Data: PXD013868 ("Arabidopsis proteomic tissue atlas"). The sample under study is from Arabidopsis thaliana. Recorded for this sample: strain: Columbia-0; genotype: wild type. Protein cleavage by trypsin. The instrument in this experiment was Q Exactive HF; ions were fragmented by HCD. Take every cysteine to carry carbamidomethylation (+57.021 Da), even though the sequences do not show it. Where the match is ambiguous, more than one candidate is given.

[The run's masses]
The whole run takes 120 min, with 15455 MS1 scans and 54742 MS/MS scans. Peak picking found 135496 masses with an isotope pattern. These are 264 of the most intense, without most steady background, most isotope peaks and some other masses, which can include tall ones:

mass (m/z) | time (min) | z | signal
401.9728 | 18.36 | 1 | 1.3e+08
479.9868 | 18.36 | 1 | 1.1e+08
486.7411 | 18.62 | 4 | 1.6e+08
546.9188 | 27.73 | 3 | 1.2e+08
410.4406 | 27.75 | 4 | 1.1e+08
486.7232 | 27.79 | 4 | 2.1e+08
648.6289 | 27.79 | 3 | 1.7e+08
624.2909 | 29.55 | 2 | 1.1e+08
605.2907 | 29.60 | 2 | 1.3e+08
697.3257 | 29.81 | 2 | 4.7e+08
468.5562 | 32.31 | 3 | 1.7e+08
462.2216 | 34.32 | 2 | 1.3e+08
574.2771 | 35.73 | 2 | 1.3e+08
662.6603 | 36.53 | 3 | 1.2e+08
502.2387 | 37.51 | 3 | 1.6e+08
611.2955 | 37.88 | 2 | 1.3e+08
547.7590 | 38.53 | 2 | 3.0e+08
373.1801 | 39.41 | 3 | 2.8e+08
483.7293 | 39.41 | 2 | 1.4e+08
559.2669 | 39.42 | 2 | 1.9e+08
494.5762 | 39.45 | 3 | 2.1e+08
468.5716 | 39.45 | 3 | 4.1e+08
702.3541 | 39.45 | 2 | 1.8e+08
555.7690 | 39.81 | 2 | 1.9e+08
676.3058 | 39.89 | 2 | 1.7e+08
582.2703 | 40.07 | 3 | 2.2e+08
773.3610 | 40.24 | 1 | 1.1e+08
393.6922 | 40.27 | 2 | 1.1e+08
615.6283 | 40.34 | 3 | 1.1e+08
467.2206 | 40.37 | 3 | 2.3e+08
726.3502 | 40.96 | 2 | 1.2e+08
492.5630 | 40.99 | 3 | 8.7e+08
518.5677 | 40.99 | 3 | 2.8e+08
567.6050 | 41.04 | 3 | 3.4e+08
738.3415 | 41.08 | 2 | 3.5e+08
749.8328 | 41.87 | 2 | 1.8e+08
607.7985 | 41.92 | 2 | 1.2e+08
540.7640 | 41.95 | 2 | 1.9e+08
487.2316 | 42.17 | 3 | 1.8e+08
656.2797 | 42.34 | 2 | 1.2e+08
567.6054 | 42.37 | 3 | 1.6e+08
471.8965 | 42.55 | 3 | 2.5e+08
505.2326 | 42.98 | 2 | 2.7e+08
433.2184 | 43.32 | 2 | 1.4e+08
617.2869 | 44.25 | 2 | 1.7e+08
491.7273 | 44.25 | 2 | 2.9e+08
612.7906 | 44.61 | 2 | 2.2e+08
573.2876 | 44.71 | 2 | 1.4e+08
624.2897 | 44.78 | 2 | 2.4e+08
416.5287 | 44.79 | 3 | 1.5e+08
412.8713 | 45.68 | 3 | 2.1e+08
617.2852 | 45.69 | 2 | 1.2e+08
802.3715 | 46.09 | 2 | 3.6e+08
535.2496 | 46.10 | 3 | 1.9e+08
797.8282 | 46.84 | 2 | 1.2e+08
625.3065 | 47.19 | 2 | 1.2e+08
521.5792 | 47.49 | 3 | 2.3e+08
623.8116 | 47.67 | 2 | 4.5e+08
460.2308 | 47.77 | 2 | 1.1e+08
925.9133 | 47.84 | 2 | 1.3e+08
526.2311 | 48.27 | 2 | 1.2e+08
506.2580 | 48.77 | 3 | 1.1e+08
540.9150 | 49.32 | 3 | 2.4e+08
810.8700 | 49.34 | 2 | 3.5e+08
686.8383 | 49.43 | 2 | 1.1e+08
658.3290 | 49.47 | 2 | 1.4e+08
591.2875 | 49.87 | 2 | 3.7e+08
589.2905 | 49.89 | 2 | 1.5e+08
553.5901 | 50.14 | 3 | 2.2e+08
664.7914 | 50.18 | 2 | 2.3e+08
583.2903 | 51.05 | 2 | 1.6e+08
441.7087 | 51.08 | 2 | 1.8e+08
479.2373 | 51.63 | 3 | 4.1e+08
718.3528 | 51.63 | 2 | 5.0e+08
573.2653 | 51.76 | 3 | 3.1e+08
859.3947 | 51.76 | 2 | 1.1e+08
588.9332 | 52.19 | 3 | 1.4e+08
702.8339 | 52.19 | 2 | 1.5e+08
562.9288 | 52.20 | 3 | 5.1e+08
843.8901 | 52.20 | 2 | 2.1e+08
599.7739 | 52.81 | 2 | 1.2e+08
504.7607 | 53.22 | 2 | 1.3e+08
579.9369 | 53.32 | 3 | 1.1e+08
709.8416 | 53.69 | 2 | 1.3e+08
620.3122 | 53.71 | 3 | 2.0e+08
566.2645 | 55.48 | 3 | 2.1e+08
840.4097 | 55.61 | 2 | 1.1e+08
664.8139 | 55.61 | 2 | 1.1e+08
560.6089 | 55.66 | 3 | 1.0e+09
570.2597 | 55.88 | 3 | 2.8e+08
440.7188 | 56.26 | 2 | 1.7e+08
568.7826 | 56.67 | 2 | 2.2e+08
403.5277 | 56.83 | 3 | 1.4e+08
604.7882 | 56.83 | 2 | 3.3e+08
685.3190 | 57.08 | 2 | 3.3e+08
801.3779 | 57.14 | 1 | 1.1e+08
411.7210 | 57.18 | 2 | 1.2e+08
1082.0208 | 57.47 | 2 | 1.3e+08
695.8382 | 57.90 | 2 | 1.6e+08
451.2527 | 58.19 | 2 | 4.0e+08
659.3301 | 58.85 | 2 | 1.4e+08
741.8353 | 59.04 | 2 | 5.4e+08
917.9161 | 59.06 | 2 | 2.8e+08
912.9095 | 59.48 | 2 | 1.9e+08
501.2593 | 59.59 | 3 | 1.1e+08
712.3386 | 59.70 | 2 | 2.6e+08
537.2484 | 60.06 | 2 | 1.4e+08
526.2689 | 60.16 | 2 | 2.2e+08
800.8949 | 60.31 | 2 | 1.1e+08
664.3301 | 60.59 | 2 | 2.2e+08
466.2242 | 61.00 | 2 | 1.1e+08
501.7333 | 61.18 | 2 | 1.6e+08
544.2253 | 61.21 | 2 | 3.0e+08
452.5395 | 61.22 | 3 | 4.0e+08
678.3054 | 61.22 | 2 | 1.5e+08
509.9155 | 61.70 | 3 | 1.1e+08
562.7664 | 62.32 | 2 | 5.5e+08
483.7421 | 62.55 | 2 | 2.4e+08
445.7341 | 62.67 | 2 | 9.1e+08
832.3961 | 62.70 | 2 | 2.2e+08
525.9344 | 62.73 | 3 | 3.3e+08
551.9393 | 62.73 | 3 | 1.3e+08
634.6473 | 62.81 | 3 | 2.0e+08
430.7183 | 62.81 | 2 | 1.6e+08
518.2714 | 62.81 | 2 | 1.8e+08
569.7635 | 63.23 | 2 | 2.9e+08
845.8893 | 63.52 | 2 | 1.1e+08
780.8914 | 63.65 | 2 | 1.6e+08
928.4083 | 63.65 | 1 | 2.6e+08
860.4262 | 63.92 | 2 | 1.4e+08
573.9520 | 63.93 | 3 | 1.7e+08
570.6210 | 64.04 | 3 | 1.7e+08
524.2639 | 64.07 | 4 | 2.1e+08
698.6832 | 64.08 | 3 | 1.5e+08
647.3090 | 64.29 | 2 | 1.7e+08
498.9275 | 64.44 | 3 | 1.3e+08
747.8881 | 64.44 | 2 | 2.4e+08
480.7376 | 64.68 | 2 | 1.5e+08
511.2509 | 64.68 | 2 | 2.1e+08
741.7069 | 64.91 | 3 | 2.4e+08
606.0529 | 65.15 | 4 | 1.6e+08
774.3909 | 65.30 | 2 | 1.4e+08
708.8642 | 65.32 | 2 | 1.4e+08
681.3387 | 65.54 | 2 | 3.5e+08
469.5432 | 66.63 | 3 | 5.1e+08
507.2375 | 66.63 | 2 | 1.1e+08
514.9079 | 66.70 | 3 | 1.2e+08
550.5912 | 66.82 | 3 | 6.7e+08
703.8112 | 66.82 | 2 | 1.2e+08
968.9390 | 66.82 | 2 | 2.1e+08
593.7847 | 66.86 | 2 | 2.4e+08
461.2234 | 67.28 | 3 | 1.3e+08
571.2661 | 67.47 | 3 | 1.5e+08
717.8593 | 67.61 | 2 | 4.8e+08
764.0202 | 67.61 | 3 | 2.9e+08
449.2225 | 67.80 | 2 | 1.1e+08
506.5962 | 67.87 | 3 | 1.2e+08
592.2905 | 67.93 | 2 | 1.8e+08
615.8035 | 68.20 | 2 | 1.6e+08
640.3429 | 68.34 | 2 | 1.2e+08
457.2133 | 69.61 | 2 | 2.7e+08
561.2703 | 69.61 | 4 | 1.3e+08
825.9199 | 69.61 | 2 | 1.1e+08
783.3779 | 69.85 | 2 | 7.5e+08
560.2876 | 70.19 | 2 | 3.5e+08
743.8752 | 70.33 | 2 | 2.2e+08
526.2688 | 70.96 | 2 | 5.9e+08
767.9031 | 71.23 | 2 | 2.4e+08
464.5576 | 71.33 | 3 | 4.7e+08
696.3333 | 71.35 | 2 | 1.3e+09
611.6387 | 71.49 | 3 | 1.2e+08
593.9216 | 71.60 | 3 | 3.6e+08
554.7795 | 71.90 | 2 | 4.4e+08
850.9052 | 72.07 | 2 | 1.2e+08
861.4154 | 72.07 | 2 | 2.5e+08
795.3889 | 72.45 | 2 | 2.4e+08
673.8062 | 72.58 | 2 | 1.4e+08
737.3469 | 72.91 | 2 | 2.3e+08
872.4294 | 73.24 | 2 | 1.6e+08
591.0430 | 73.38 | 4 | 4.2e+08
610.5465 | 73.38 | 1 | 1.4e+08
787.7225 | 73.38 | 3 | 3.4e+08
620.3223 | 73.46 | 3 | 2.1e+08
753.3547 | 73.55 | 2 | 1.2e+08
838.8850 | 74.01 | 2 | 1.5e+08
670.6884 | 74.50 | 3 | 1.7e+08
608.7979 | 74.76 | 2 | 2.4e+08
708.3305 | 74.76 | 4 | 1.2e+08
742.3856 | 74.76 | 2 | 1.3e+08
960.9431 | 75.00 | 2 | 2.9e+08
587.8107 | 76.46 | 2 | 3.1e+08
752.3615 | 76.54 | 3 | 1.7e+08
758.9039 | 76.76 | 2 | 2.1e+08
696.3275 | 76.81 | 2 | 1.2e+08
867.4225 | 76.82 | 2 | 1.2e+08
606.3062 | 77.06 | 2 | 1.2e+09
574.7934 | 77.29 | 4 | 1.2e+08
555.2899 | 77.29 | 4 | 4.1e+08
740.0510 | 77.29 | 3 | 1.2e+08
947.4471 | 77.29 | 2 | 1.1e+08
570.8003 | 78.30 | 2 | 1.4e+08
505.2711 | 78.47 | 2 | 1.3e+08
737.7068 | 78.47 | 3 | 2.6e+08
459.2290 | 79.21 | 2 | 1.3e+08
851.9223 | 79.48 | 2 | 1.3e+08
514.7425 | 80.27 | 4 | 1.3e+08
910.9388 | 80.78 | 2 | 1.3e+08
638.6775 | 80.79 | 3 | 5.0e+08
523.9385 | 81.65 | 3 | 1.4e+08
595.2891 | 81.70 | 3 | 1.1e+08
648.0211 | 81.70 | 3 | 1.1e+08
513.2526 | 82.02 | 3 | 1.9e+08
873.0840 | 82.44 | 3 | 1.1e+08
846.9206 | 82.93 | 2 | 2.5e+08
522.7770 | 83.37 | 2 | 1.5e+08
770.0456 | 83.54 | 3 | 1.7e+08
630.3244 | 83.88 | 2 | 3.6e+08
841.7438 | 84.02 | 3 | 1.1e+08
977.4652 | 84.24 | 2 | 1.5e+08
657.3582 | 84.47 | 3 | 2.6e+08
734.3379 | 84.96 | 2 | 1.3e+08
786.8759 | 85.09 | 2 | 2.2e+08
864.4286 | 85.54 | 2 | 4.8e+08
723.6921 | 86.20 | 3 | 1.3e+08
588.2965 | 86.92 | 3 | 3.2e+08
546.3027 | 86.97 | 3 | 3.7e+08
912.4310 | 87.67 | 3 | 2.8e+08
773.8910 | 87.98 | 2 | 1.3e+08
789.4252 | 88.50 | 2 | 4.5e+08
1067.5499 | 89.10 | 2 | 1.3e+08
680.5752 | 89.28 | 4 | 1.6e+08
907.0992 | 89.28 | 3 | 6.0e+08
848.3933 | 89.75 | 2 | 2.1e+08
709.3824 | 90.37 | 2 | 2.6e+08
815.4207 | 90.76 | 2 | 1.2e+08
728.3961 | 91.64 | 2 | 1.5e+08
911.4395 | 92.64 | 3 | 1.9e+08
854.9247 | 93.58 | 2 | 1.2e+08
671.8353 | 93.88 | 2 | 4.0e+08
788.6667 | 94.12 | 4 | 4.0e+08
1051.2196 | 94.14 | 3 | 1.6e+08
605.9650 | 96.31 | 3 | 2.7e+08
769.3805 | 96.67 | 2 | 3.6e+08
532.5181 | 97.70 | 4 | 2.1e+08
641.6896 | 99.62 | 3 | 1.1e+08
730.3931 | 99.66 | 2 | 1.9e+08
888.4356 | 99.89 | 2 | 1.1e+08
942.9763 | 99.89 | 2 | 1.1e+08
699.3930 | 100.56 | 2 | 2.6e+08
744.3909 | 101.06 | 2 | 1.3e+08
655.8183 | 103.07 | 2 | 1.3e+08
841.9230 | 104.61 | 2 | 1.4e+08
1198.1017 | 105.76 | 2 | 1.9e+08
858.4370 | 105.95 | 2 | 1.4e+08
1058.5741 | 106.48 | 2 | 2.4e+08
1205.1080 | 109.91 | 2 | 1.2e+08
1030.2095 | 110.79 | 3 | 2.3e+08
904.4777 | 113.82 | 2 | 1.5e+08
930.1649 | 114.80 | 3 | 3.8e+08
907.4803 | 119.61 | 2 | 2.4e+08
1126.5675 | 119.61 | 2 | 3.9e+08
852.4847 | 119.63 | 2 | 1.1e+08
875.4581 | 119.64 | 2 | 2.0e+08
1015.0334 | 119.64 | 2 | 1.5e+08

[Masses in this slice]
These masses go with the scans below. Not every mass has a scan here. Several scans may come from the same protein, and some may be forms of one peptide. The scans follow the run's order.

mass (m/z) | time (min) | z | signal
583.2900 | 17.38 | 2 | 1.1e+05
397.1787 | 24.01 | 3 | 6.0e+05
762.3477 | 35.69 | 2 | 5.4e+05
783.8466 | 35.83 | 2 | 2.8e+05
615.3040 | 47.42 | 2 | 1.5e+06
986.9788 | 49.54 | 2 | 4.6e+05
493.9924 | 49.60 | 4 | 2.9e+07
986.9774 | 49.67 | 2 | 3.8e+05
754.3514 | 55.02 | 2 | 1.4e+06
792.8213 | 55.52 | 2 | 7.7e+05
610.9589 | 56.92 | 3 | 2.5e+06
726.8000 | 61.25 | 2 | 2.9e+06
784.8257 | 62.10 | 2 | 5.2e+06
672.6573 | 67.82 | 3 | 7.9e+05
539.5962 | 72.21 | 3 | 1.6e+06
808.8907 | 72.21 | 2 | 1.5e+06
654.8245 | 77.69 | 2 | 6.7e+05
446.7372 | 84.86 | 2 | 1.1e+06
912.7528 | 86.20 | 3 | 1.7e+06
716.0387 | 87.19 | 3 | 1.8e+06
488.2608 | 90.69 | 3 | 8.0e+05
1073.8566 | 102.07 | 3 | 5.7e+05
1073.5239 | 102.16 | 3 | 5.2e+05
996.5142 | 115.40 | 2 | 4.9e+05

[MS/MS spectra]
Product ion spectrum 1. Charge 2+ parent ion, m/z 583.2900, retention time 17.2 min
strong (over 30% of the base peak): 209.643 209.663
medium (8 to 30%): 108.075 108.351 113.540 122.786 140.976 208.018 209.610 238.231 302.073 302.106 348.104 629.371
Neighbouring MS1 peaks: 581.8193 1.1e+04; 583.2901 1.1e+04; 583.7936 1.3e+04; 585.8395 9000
Suggested sequence: SVNSIKSTSNE - long shot or SVNSLKSTSNE - long shot
The sequence fits with Ile and with Leu.
Peak identities, assuming the first:
629.37 b6

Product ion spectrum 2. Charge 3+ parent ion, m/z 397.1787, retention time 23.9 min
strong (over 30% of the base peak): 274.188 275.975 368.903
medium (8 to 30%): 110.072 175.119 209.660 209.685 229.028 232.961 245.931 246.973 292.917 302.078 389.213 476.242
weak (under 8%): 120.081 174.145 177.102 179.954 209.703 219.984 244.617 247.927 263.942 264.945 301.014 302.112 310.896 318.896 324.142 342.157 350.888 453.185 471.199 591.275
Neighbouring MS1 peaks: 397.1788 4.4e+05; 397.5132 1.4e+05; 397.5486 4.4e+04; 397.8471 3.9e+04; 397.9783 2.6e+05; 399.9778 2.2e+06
Suggested sequence: GFHEQDSDVR - near certain
Peak identities:
175.12 y1
274.19 y2
389.21 y3
476.24 y4
591.28 y5
342.16 b3
471.20 b4
324.14 b3-H2O
453.19 b4-H2O
177.10 a2
110.07 immonium H
120.08 immonium F

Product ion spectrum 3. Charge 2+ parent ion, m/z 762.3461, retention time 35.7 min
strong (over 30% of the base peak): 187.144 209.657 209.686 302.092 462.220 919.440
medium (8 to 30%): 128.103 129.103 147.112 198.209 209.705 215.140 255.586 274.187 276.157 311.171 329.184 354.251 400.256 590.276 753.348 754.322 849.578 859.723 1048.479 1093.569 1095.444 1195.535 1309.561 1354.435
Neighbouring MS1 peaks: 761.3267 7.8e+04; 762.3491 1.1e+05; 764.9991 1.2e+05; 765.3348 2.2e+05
Suggested sequence: LTNM[Oxidation]EDTLQGEEK - near certain
Peak identities:
147.11 y1
276.16 y2
462.22 y4
590.28 y5
919.44 y8
1048.48 y9
1195.54 y10
1309.56 y11
215.14 b2
329.18 b3
129.10 y1-H2O
311.17 b3-H2O
187.14 a2
753.35 parent-H2O 2+

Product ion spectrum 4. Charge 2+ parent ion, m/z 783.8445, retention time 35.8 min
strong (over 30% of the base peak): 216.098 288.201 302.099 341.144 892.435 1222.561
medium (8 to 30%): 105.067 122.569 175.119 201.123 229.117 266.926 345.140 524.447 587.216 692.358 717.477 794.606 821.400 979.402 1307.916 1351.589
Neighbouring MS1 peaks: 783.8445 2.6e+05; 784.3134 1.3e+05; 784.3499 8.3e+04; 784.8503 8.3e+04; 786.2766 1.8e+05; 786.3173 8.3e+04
Suggested sequence: SQESNEAESTTDLR - near certain
Peak identities:
175.12 y1
288.20 y2
692.36 y6
821.40 y7
892.44 y8
1222.56 y11
1351.59 y12
216.10 b2
345.14 b3
201.12 int. DL-CO
229.12 int. DL

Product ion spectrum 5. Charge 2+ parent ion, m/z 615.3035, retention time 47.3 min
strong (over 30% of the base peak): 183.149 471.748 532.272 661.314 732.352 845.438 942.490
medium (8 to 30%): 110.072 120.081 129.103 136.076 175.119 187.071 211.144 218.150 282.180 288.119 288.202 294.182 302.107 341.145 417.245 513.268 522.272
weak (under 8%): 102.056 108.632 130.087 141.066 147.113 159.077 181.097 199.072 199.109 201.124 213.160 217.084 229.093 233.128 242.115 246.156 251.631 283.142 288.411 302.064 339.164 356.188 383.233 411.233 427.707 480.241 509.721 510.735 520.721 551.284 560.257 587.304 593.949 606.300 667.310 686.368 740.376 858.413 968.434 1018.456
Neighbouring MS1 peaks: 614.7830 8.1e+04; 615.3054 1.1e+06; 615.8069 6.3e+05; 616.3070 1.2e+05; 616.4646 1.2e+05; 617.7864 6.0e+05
Suggested sequence: ADTPIAEN[Deamidated]EIR - near certain
Peak identities:
175.12 y1
288.20 y2
417.25 y3
532.27 y4
661.31 y5
732.35 y6
845.44 y7
942.49 y8
471.75 y8 2+
522.27 y9 2+
187.07 b2
288.12 b3
513.27 y9-H2O 2+
480.24 b5-H2O
551.28 b6-H2O
159.08 a2
606.30 parent-H2O 2+
181.10 int. TP-H2O
183.15 int. PI-CO
199.07 int. DT-H2O
199.11 int. TP
211.14 int. PI
217.08 int. DT
282.18 int. PIA
102.06 immonium E

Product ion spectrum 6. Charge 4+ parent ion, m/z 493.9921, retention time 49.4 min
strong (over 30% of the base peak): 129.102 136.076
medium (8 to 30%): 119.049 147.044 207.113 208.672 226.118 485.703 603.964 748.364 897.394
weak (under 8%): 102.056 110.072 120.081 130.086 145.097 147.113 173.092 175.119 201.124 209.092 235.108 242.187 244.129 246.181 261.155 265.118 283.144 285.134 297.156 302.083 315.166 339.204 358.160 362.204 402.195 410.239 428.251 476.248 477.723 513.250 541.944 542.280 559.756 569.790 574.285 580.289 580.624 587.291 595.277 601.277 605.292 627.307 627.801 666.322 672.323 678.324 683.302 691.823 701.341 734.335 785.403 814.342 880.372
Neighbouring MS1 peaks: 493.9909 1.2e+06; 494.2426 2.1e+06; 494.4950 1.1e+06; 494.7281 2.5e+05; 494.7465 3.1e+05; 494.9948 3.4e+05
Suggested sequence: YADKLEDLKYEENTNK - near certain
Peak identities:
147.11 y1
261.16 y2
362.20 y3
476.25 y4
605.29 y5
734.34 y6
897.39 y7
513.25 y8 2+
569.79 y9 2+
627.31 y10 2+
691.82 y11 2+
748.36 y12 2+
541.94 y13 3+
580.29 y14 3+
603.96 y15 3+
235.11 b2
129.10 y1-H2O
130.09 y1-NH3
244.13 y2-NH3
173.09 y3-NH3 2+
880.37 y7-NH3
683.30 y11-NH3 2+
574.29 b5-NH3
207.11 a2
242.19 int. KL
315.17 int. ADK
358.16 int. LED
428.25 int. ADKL
102.06 immonium E
136.08 immonium Y
542.28 y13 3+ isotope
580.62 y14 3+ isotope

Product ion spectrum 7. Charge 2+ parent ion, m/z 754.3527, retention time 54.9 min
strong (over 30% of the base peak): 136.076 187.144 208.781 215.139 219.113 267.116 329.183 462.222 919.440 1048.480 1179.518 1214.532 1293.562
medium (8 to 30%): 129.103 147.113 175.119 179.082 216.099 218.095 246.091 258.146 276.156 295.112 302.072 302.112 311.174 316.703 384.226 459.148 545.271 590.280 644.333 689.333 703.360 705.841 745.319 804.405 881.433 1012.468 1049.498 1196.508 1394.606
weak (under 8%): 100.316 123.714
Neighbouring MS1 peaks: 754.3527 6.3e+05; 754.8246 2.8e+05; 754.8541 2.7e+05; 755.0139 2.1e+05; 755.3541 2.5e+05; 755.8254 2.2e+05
Compared with scan 3, this peptide measures about 15.99 Da lighter. Shared peaks include scan 3's b2, b3, y1, y2, y4, y5, y8 and y9. Shifted by that mass: scan 3's y11 to 1293.56.
Suggested sequence: LTNMEDTLQGEEK - near certain
Peak identities:
147.11 y1
276.16 y2
462.22 y4
590.28 y5
703.36 y6
804.41 y7
919.44 y8
1048.48 y9
1179.52 y10
1293.56 y11
1394.61 y12
215.14 b2
329.18 b3
129.10 y1-H2O
258.15 y2-H2O
311.17 b3-H2O
1214.53 b11-H2O
187.14 a2
216.10 int. TN
218.10 int. NM-CO
246.09 int. NM

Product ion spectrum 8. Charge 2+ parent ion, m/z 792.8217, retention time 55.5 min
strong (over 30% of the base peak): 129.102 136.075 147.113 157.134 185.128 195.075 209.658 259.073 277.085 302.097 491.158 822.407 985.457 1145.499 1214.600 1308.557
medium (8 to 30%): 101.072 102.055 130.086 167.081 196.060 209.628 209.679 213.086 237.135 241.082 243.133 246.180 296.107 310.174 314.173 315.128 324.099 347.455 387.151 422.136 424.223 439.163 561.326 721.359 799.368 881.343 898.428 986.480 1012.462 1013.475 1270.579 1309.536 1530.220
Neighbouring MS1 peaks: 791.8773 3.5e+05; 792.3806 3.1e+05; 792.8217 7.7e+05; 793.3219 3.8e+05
Suggested sequence: EM[Oxidation]YCYTCSDIVK - near certain
Peak identities:
147.11 y1
246.18 y2
561.33 y5
721.36 y6
822.41 y7
985.46 y8
1145.50 y9
1308.56 y10
277.09 b2
129.10 y1-H2O
130.09 y1-NH3
213.09 b2-CH4SO
259.07 b2-H2O
422.14 b3-H2O
102.06 a1
296.11 int. YC-CO
324.10 int. YC
136.08 immonium Y

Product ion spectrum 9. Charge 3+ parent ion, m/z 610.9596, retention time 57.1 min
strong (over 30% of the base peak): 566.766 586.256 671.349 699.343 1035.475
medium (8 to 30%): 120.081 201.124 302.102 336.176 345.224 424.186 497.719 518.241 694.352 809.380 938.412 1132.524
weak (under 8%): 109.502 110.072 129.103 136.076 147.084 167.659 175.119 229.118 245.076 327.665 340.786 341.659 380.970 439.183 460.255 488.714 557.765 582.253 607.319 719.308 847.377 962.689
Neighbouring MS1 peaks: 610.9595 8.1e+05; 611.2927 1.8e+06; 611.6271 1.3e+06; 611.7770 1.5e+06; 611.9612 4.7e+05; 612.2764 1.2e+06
Suggested sequence: ERGENIPPEDSFDVAR - near certain
Peak identities:
175.12 y1
345.22 y3
460.26 y4
607.32 y5
694.35 y6
809.38 y7
938.41 y8
1035.48 y9
518.24 y9 2+
1132.52 y10
566.77 y10 2+
586.26 b5
699.34 b6
557.77 y10-H2O 2+
341.66 b6-NH3 2+
671.35 a6
245.08 int. ED
439.18 int. PPED
120.08 immonium F

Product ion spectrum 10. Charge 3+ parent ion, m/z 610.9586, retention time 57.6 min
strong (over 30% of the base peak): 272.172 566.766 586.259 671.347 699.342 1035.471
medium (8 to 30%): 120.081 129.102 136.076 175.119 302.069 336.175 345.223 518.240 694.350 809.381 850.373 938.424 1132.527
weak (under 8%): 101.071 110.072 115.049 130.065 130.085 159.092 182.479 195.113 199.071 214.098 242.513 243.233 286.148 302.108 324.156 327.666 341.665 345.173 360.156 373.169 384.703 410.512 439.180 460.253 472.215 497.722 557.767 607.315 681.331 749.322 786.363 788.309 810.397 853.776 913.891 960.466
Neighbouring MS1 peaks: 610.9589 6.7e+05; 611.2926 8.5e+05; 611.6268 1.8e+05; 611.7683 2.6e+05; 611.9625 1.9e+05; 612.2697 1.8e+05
Same precursor as scan 9. The peaks in common include scan 9's y5, y6, y7, y8, y9, y9 2+, y10 and y10 2+.
Suggested sequence: ERGENIPPEDSFDVAR - near certain
Peak identities:
175.12 y1
345.22 y3
460.25 y4
607.32 y5
694.35 y6
809.38 y7
938.42 y8
1035.47 y9
518.24 y9 2+
1132.53 y10
566.77 y10 2+
286.15 b2
472.22 b4
586.26 b5
699.34 b6
557.77 y10-H2O 2+
681.33 b6-H2O
341.67 b6-NH3 2+
671.35 a6
195.11 int. PP
324.16 int. PPE
439.18 int. PPED
120.08 immonium F

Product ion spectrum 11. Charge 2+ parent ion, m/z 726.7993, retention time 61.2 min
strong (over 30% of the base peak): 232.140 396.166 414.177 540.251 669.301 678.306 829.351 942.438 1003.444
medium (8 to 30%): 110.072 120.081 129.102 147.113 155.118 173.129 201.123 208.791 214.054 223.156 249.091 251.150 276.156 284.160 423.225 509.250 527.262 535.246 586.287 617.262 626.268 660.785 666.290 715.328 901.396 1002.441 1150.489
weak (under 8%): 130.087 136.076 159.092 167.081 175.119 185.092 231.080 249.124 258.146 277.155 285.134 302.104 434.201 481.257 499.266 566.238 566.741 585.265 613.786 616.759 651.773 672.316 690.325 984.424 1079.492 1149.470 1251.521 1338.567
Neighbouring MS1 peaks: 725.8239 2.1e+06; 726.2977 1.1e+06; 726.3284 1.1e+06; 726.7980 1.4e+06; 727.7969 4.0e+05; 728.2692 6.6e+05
Suggested sequence: unidentified

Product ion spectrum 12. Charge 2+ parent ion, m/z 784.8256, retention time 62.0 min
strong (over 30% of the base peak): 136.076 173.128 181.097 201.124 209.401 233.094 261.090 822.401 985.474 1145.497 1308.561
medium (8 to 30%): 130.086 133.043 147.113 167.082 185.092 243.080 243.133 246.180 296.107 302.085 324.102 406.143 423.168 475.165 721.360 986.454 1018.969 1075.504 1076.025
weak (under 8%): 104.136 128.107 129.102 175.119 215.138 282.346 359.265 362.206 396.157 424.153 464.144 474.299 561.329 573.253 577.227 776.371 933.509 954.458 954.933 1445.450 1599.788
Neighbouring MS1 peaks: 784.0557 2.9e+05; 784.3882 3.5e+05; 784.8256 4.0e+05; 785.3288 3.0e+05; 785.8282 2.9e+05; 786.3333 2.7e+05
Against scan 8, this peptide measures about 15.99 Da lighter. Shared peaks include that scan's y1, y2, y5, y6, y7, y8, y9 and y10. Moved by the same mass: scan 8's b2 to 261.09.
Suggested sequence: EMYCYTCSDIVK - near certain
Peak identities:
147.11 y1
246.18 y2
359.27 y3
474.30 y4
561.33 y5
721.36 y6
822.40 y7
985.47 y8
1145.50 y9
573.25 y9 2+
1308.56 y10
261.09 b2
424.15 b3
129.10 y1-H2O
130.09 y1-NH3
243.08 b2-H2O
406.14 b3-H2O
233.09 a2
396.16 a3
296.11 int. YC-CO
324.10 int. YC
464.14 int. TCSD
133.04 immonium C(cam)
136.08 immonium Y

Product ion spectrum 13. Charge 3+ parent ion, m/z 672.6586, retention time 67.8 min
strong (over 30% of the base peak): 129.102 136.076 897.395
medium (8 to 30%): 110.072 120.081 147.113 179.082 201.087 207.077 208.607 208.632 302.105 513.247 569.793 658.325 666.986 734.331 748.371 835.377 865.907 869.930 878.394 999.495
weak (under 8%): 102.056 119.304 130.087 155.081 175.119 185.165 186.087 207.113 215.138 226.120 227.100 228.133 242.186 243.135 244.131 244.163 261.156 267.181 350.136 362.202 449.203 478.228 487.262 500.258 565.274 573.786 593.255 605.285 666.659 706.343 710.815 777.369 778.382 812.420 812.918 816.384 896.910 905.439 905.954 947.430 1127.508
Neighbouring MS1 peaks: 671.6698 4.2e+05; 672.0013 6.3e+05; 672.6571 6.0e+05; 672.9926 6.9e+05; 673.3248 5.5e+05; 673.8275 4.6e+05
Against scan 6, the neutral mass is about 43.01 Da heavier. Recurring here: scan 6's y2, y3, y5, y6, y7, y8 2+, y9 2+ and y12 2+.
Suggested sequence: [Carbamyl]-YADKLEDLKYEENTNK - very likely
Peak identities:
147.11 y1
261.16 y2
362.20 y3
605.29 y5
734.33 y6
897.40 y7
449.20 y7 2+
513.25 y8 2+
569.79 y9 2+
748.37 y12 2+
812.42 y13 2+
869.93 y14 2+
905.44 y15 2+
207.08 b1
878.39 b7
706.34 b11 2+
129.10 y1-H2O
130.09 y1-NH3
244.13 y2-NH3
179.08 a1
666.66 parent-H2O 3+
666.99 parent-NH3 3+
215.14 int. LE-CO
242.19 int. KL
243.14 int. LE
102.06 immonium E
136.08 immonium Y
812.92 y13 2+ isotope

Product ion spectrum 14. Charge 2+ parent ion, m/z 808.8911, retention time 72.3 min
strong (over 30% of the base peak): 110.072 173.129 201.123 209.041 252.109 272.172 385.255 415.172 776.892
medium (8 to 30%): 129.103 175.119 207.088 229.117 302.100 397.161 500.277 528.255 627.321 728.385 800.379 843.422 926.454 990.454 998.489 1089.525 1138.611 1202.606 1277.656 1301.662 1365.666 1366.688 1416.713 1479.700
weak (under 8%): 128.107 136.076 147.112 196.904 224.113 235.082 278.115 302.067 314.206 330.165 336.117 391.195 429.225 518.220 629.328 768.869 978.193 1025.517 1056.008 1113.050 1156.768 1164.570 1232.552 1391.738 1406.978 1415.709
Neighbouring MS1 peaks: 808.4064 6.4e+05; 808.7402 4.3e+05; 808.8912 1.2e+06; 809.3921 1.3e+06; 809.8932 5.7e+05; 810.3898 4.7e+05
Suggested sequence: HNYLVM[Oxidation]DVEDIPR - near certain
Peak identities:
175.12 y1
272.17 y2
385.26 y3
500.28 y4
629.33 y5
728.39 y6
843.42 y7
990.45 y8
1089.53 y9
1202.61 y10
1365.67 y11
1479.70 y12
252.11 b2
415.17 b3
528.26 b4
627.32 b5
926.45 y8-CH4SO
1138.61 y10-CH4SO
1415.71 y12-CH4SO
235.08 b2-NH3
397.16 b3-H2O
224.11 a2
776.89 parent-CH4SO 2+
800.38 parent-NH3 2+
201.12 int. VE-CO
229.12 int. VE
278.12 int. NY
391.20 int. NYL
110.07 immonium H
136.08 immonium Y
1416.71 y12-CH4SO isotope

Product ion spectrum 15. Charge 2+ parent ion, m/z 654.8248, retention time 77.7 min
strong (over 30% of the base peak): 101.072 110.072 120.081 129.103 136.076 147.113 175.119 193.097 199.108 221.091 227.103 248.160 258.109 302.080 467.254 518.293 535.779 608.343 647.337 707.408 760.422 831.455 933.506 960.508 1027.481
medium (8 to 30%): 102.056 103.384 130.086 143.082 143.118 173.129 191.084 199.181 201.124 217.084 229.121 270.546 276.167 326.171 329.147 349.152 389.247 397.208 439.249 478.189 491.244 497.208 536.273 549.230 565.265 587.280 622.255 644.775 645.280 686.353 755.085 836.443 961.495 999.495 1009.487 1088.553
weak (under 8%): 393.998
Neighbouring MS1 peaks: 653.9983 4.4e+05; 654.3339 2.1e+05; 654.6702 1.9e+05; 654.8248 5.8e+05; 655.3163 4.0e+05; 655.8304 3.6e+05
Suggested sequence: GYQEAIEEITR - near certain
Peak identities:
175.12 y1
276.17 y2
389.25 y3
518.29 y4
647.34 y5
760.42 y6
831.46 y7
960.51 y8
1088.55 y9
221.09 b2
349.15 b3
478.19 b4
549.23 b5
535.78 y9-H2O 2+
536.27 y9-NH3 2+
645.28 b6-NH3
193.10 a2
258.11 int. QE
329.15 int. QEA
101.07 immonium Q
102.06 immonium E
136.08 immonium Y

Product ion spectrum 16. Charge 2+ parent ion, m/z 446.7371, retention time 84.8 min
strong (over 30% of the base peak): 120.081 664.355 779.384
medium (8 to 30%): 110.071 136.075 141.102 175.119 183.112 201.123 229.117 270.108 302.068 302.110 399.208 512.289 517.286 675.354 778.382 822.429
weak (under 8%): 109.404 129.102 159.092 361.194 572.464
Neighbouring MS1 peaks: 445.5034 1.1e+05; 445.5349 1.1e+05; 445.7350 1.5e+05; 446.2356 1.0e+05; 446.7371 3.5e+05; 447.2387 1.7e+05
Suggested sequence: LDFGVWR - near certain
Peak identities:
175.12 y1
361.19 y2
517.29 y4
664.36 y5
779.38 y6
229.12 b2
201.12 a2
120.08 immonium F
159.09 immonium W

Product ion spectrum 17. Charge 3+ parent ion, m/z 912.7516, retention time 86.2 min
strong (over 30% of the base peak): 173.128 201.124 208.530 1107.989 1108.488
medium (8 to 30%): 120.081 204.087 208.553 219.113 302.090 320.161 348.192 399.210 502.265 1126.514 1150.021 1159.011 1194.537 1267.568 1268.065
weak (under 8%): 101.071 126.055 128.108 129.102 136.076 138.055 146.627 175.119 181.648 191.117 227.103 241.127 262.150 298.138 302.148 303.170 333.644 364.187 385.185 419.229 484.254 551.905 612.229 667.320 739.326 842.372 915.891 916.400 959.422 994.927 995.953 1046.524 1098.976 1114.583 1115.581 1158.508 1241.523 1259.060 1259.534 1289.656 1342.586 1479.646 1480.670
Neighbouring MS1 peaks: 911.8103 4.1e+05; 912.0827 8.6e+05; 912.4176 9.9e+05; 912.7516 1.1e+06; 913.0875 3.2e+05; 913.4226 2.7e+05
Suggested sequence: TVFATPEASFGFHTDCGFSYIHSR at M+2 - near certain
Peak identities:
175.12 y1
262.15 y2
399.21 y3
1126.51 y9
1342.59 y11
1479.65 y12
842.37 y14 2+
959.42 y16 2+
1107.99 y19 2+
1158.51 y20 2+
1267.57 y22 2+
201.12 b2
348.19 b3
419.23 b4
1098.98 y19-H2O 2+
1259.06 y22-NH3 2+
502.27 b5-H2O
173.13 a2
191.12 int. FA-CO
219.11 int. FA
227.10 int. PE
298.14 int. PEA
302.15 int. FAT-H2O
320.16 int. FAT
364.19 int. SYI
120.08 immonium F
136.08 immonium Y
1108.49 y19 2+ isotope
1159.01 y20 2+ isotope
1268.07 y22 2+ isotope

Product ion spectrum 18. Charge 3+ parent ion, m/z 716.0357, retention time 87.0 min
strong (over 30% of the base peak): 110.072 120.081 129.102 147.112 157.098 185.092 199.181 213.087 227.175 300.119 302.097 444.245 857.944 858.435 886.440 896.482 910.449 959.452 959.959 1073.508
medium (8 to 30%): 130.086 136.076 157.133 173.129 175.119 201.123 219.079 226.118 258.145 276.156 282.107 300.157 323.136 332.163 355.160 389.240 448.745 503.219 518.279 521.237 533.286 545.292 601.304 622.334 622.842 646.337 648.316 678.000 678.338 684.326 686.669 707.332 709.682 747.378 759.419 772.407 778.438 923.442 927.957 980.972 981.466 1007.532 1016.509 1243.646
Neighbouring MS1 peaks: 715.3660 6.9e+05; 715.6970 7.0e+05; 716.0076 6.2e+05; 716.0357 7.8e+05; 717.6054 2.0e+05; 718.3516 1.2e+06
Suggested sequence: ILM[Oxidation]DQFHHVSAAFLELEK at M+2 - very likely or ILMDQFH[Oxidation]HVSAAFLELEK at M+2 - long shot or ILM[Oxidation]DQ[Deamidated]FHHVSAAFLELEK at M+1 - long shot
Peak identities, assuming the first:
147.11 y1
276.16 y2
389.24 y3
518.28 y4
778.44 y6
1007.53 y9
1243.65 y11
622.33 y11 2+
959.45 y16 2+
227.18 b2
648.32 b11 2+
129.10 y1-H2O
130.09 y1-NH3
258.15 y2-H2O
545.29 y10-NH3 2+
199.18 a2
709.68 parent-NH3 3+
110.07 immonium H
120.08 immonium F
622.84 y11 2+ isotope
959.96 y16 2+ isotope

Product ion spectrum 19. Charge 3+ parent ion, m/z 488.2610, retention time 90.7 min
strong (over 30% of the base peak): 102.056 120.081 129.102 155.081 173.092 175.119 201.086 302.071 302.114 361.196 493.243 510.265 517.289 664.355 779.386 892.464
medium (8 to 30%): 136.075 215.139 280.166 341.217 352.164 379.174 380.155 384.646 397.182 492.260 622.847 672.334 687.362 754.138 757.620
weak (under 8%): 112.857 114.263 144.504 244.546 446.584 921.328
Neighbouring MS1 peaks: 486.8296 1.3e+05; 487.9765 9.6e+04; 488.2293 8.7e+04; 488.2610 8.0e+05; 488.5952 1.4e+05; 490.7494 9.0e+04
Relative to scan 16, this peptide measures about 570.30 Da heavier. Shared peaks include that scan's y1, y2, y4, y5 and y6.
Suggested sequence: AEELKLDFGVWR - near certain
Peak identities:
175.12 y1
361.20 y2
517.29 y4
664.36 y5
779.39 y6
892.46 y7
201.09 b2
622.85 y10-H2O 2+
687.36 y11-H2O 2+
493.24 b9-H2O 2+
173.09 a2
102.06 immonium E
120.08 immonium F

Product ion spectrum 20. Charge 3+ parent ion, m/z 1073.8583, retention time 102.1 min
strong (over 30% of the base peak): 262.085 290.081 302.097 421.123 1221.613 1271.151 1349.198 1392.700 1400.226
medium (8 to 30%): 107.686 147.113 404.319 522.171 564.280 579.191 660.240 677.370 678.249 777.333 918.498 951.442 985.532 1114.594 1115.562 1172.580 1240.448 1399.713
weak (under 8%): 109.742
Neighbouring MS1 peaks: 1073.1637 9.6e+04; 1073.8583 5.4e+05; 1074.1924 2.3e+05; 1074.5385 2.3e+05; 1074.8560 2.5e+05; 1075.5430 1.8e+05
Suggested sequence: CEMTGVVVDVGDGATHVVPVAEGYVIGSCIK at M+1 - very likely
Peak identities:
147.11 y1
564.28 y5
677.37 y6
1392.70 y13
1114.59 y22 2+
1221.61 y24 2+
1271.15 y25 2+
1349.20 y27 2+
1399.71 y28 2+
290.08 b2
421.12 b3
522.17 b4
579.19 b5
678.25 b6
777.33 b7
660.24 b6-H2O
262.09 a2
1400.23 y28 2+ isotope

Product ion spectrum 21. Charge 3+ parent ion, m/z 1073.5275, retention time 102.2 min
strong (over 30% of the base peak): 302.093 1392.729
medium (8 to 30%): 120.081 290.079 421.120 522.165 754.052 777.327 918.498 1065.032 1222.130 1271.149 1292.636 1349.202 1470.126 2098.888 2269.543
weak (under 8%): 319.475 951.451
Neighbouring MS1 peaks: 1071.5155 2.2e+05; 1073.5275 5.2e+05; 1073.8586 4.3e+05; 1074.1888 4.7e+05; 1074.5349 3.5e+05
Suggested sequence: CEMTGVVVDVGDGATHVVPVAEGYVIGSCIK - toss-up
Peak identities:
1392.73 y13
1065.03 y21 2+
1271.15 y25 2+
1349.20 y27 2+
290.08 b2
421.12 b3
522.17 b4
777.33 b7

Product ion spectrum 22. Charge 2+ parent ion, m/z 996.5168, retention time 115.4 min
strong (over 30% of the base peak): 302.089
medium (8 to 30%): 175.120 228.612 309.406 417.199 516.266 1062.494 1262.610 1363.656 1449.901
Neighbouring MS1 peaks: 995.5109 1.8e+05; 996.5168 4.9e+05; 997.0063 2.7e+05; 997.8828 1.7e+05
Suggested sequence: SISEVITSLESLQAETER - very likely
Peak identities:
175.12 y1
1062.49 y9
1262.61 y11
1363.66 y12
417.20 b4
516.27 b5

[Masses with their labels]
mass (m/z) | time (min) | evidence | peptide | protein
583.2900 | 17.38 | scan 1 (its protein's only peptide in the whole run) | SVNSIKSTSNE (only a guess) | hypothetical protein (A0A7G2EDV5), if the peptide is right (rests on one peptide)
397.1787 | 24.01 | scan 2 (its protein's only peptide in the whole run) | GFHEQDSDVR | Fe2OG dioxygenase domain-containing protein (A0A178VQR0) (rests on one peptide)
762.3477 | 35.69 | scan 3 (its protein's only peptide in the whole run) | LTNM[Oxidation]EDTLQGEEK | SMC2-2 (rests on one peptide)
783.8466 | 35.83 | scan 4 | SQESNEAESTTDLR | RING-type E3 ubiquitin transferase (A0A5S9WSU0)
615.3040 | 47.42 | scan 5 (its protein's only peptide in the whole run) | ADTPIAEN[Deamidated]EIR | T20H2.2 (rests on one peptide)
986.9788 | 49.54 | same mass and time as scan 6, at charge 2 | YADKLEDLKYEENTNK | SQS1
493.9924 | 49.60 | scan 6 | YADKLEDLKYEENTNK | SQS1
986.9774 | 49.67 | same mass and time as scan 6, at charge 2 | YADKLEDLKYEENTNK | SQS1
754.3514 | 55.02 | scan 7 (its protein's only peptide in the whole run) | LTNMEDTLQGEEK | SMC2-2 (rests on one peptide)
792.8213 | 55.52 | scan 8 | EM[Oxidation]YCYTCSDIVK | ARP3
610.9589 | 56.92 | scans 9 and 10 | ERGENIPPEDSFDVAR | ARP3
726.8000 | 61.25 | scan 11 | unassigned | -
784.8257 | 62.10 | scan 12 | EMYCYTCSDIVK | ARP3
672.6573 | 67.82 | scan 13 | [Carbamyl]-YADKLEDLKYEENTNK | SQS1
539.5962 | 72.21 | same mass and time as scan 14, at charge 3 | HNYLVM[Oxidation]DVEDIPR | ALS
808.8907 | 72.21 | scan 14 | HNYLVM[Oxidation]DVEDIPR | ALS
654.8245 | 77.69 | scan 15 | GYQEAIEEITR | SQS1
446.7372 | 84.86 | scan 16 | LDFGVWR | ALS
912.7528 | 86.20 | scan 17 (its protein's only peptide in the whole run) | TVFATPEASFGFHTDCGFSYIHSR at M+2 | At1g06550 (rests on one peptide)
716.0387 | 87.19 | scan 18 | ILM[Oxidation]DQFHHVSAAFLELEK at M+2 (modification uncertain) | SQS1
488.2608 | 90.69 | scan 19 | AEELKLDFGVWR | ALS
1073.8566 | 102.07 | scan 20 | CEMTGVVVDVGDGATHVVPVAEGYVIGSCIK at M+1 | ARP3
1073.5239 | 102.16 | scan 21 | CEMTGVVVDVGDGATHVVPVAEGYVIGSCIK (uncertain) | ARP3, if the peptide is right
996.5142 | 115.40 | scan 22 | SISEVITSLESLQAETER | RING-type E3 ubiquitin transferase (A0A5S9WSU0)

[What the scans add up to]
- Scans 4 and 22: 2 peptides of RING-type E3 ubiquitin transferase (C24_LOCUS5815, A0A5S9WSU0). These scans cover residues 62-79 and 128-141 of its 1127 residues.
- Scans 6, 13, 15 and 18: 3 peptides of Squalene synthase 1 (SQS1, P53799). These scans cover residues 117-145 and 238-253 of its 410 residues.
- Scans 8, 9, 10, 12 and 20: 3 peptides of Actin-related protein 3 (ARP3, Q9SAF1). These scans cover residues 170-200, 219-234 and 238-249 of its 427 residues. Scan 21 may belong here too.
- Scans 14, 16 and 19: 3 peptides of Acetolactate synthase, chloroplastic (ALS, P17597). These scans cover residues 221-233 and 430-441 of its 670 residues.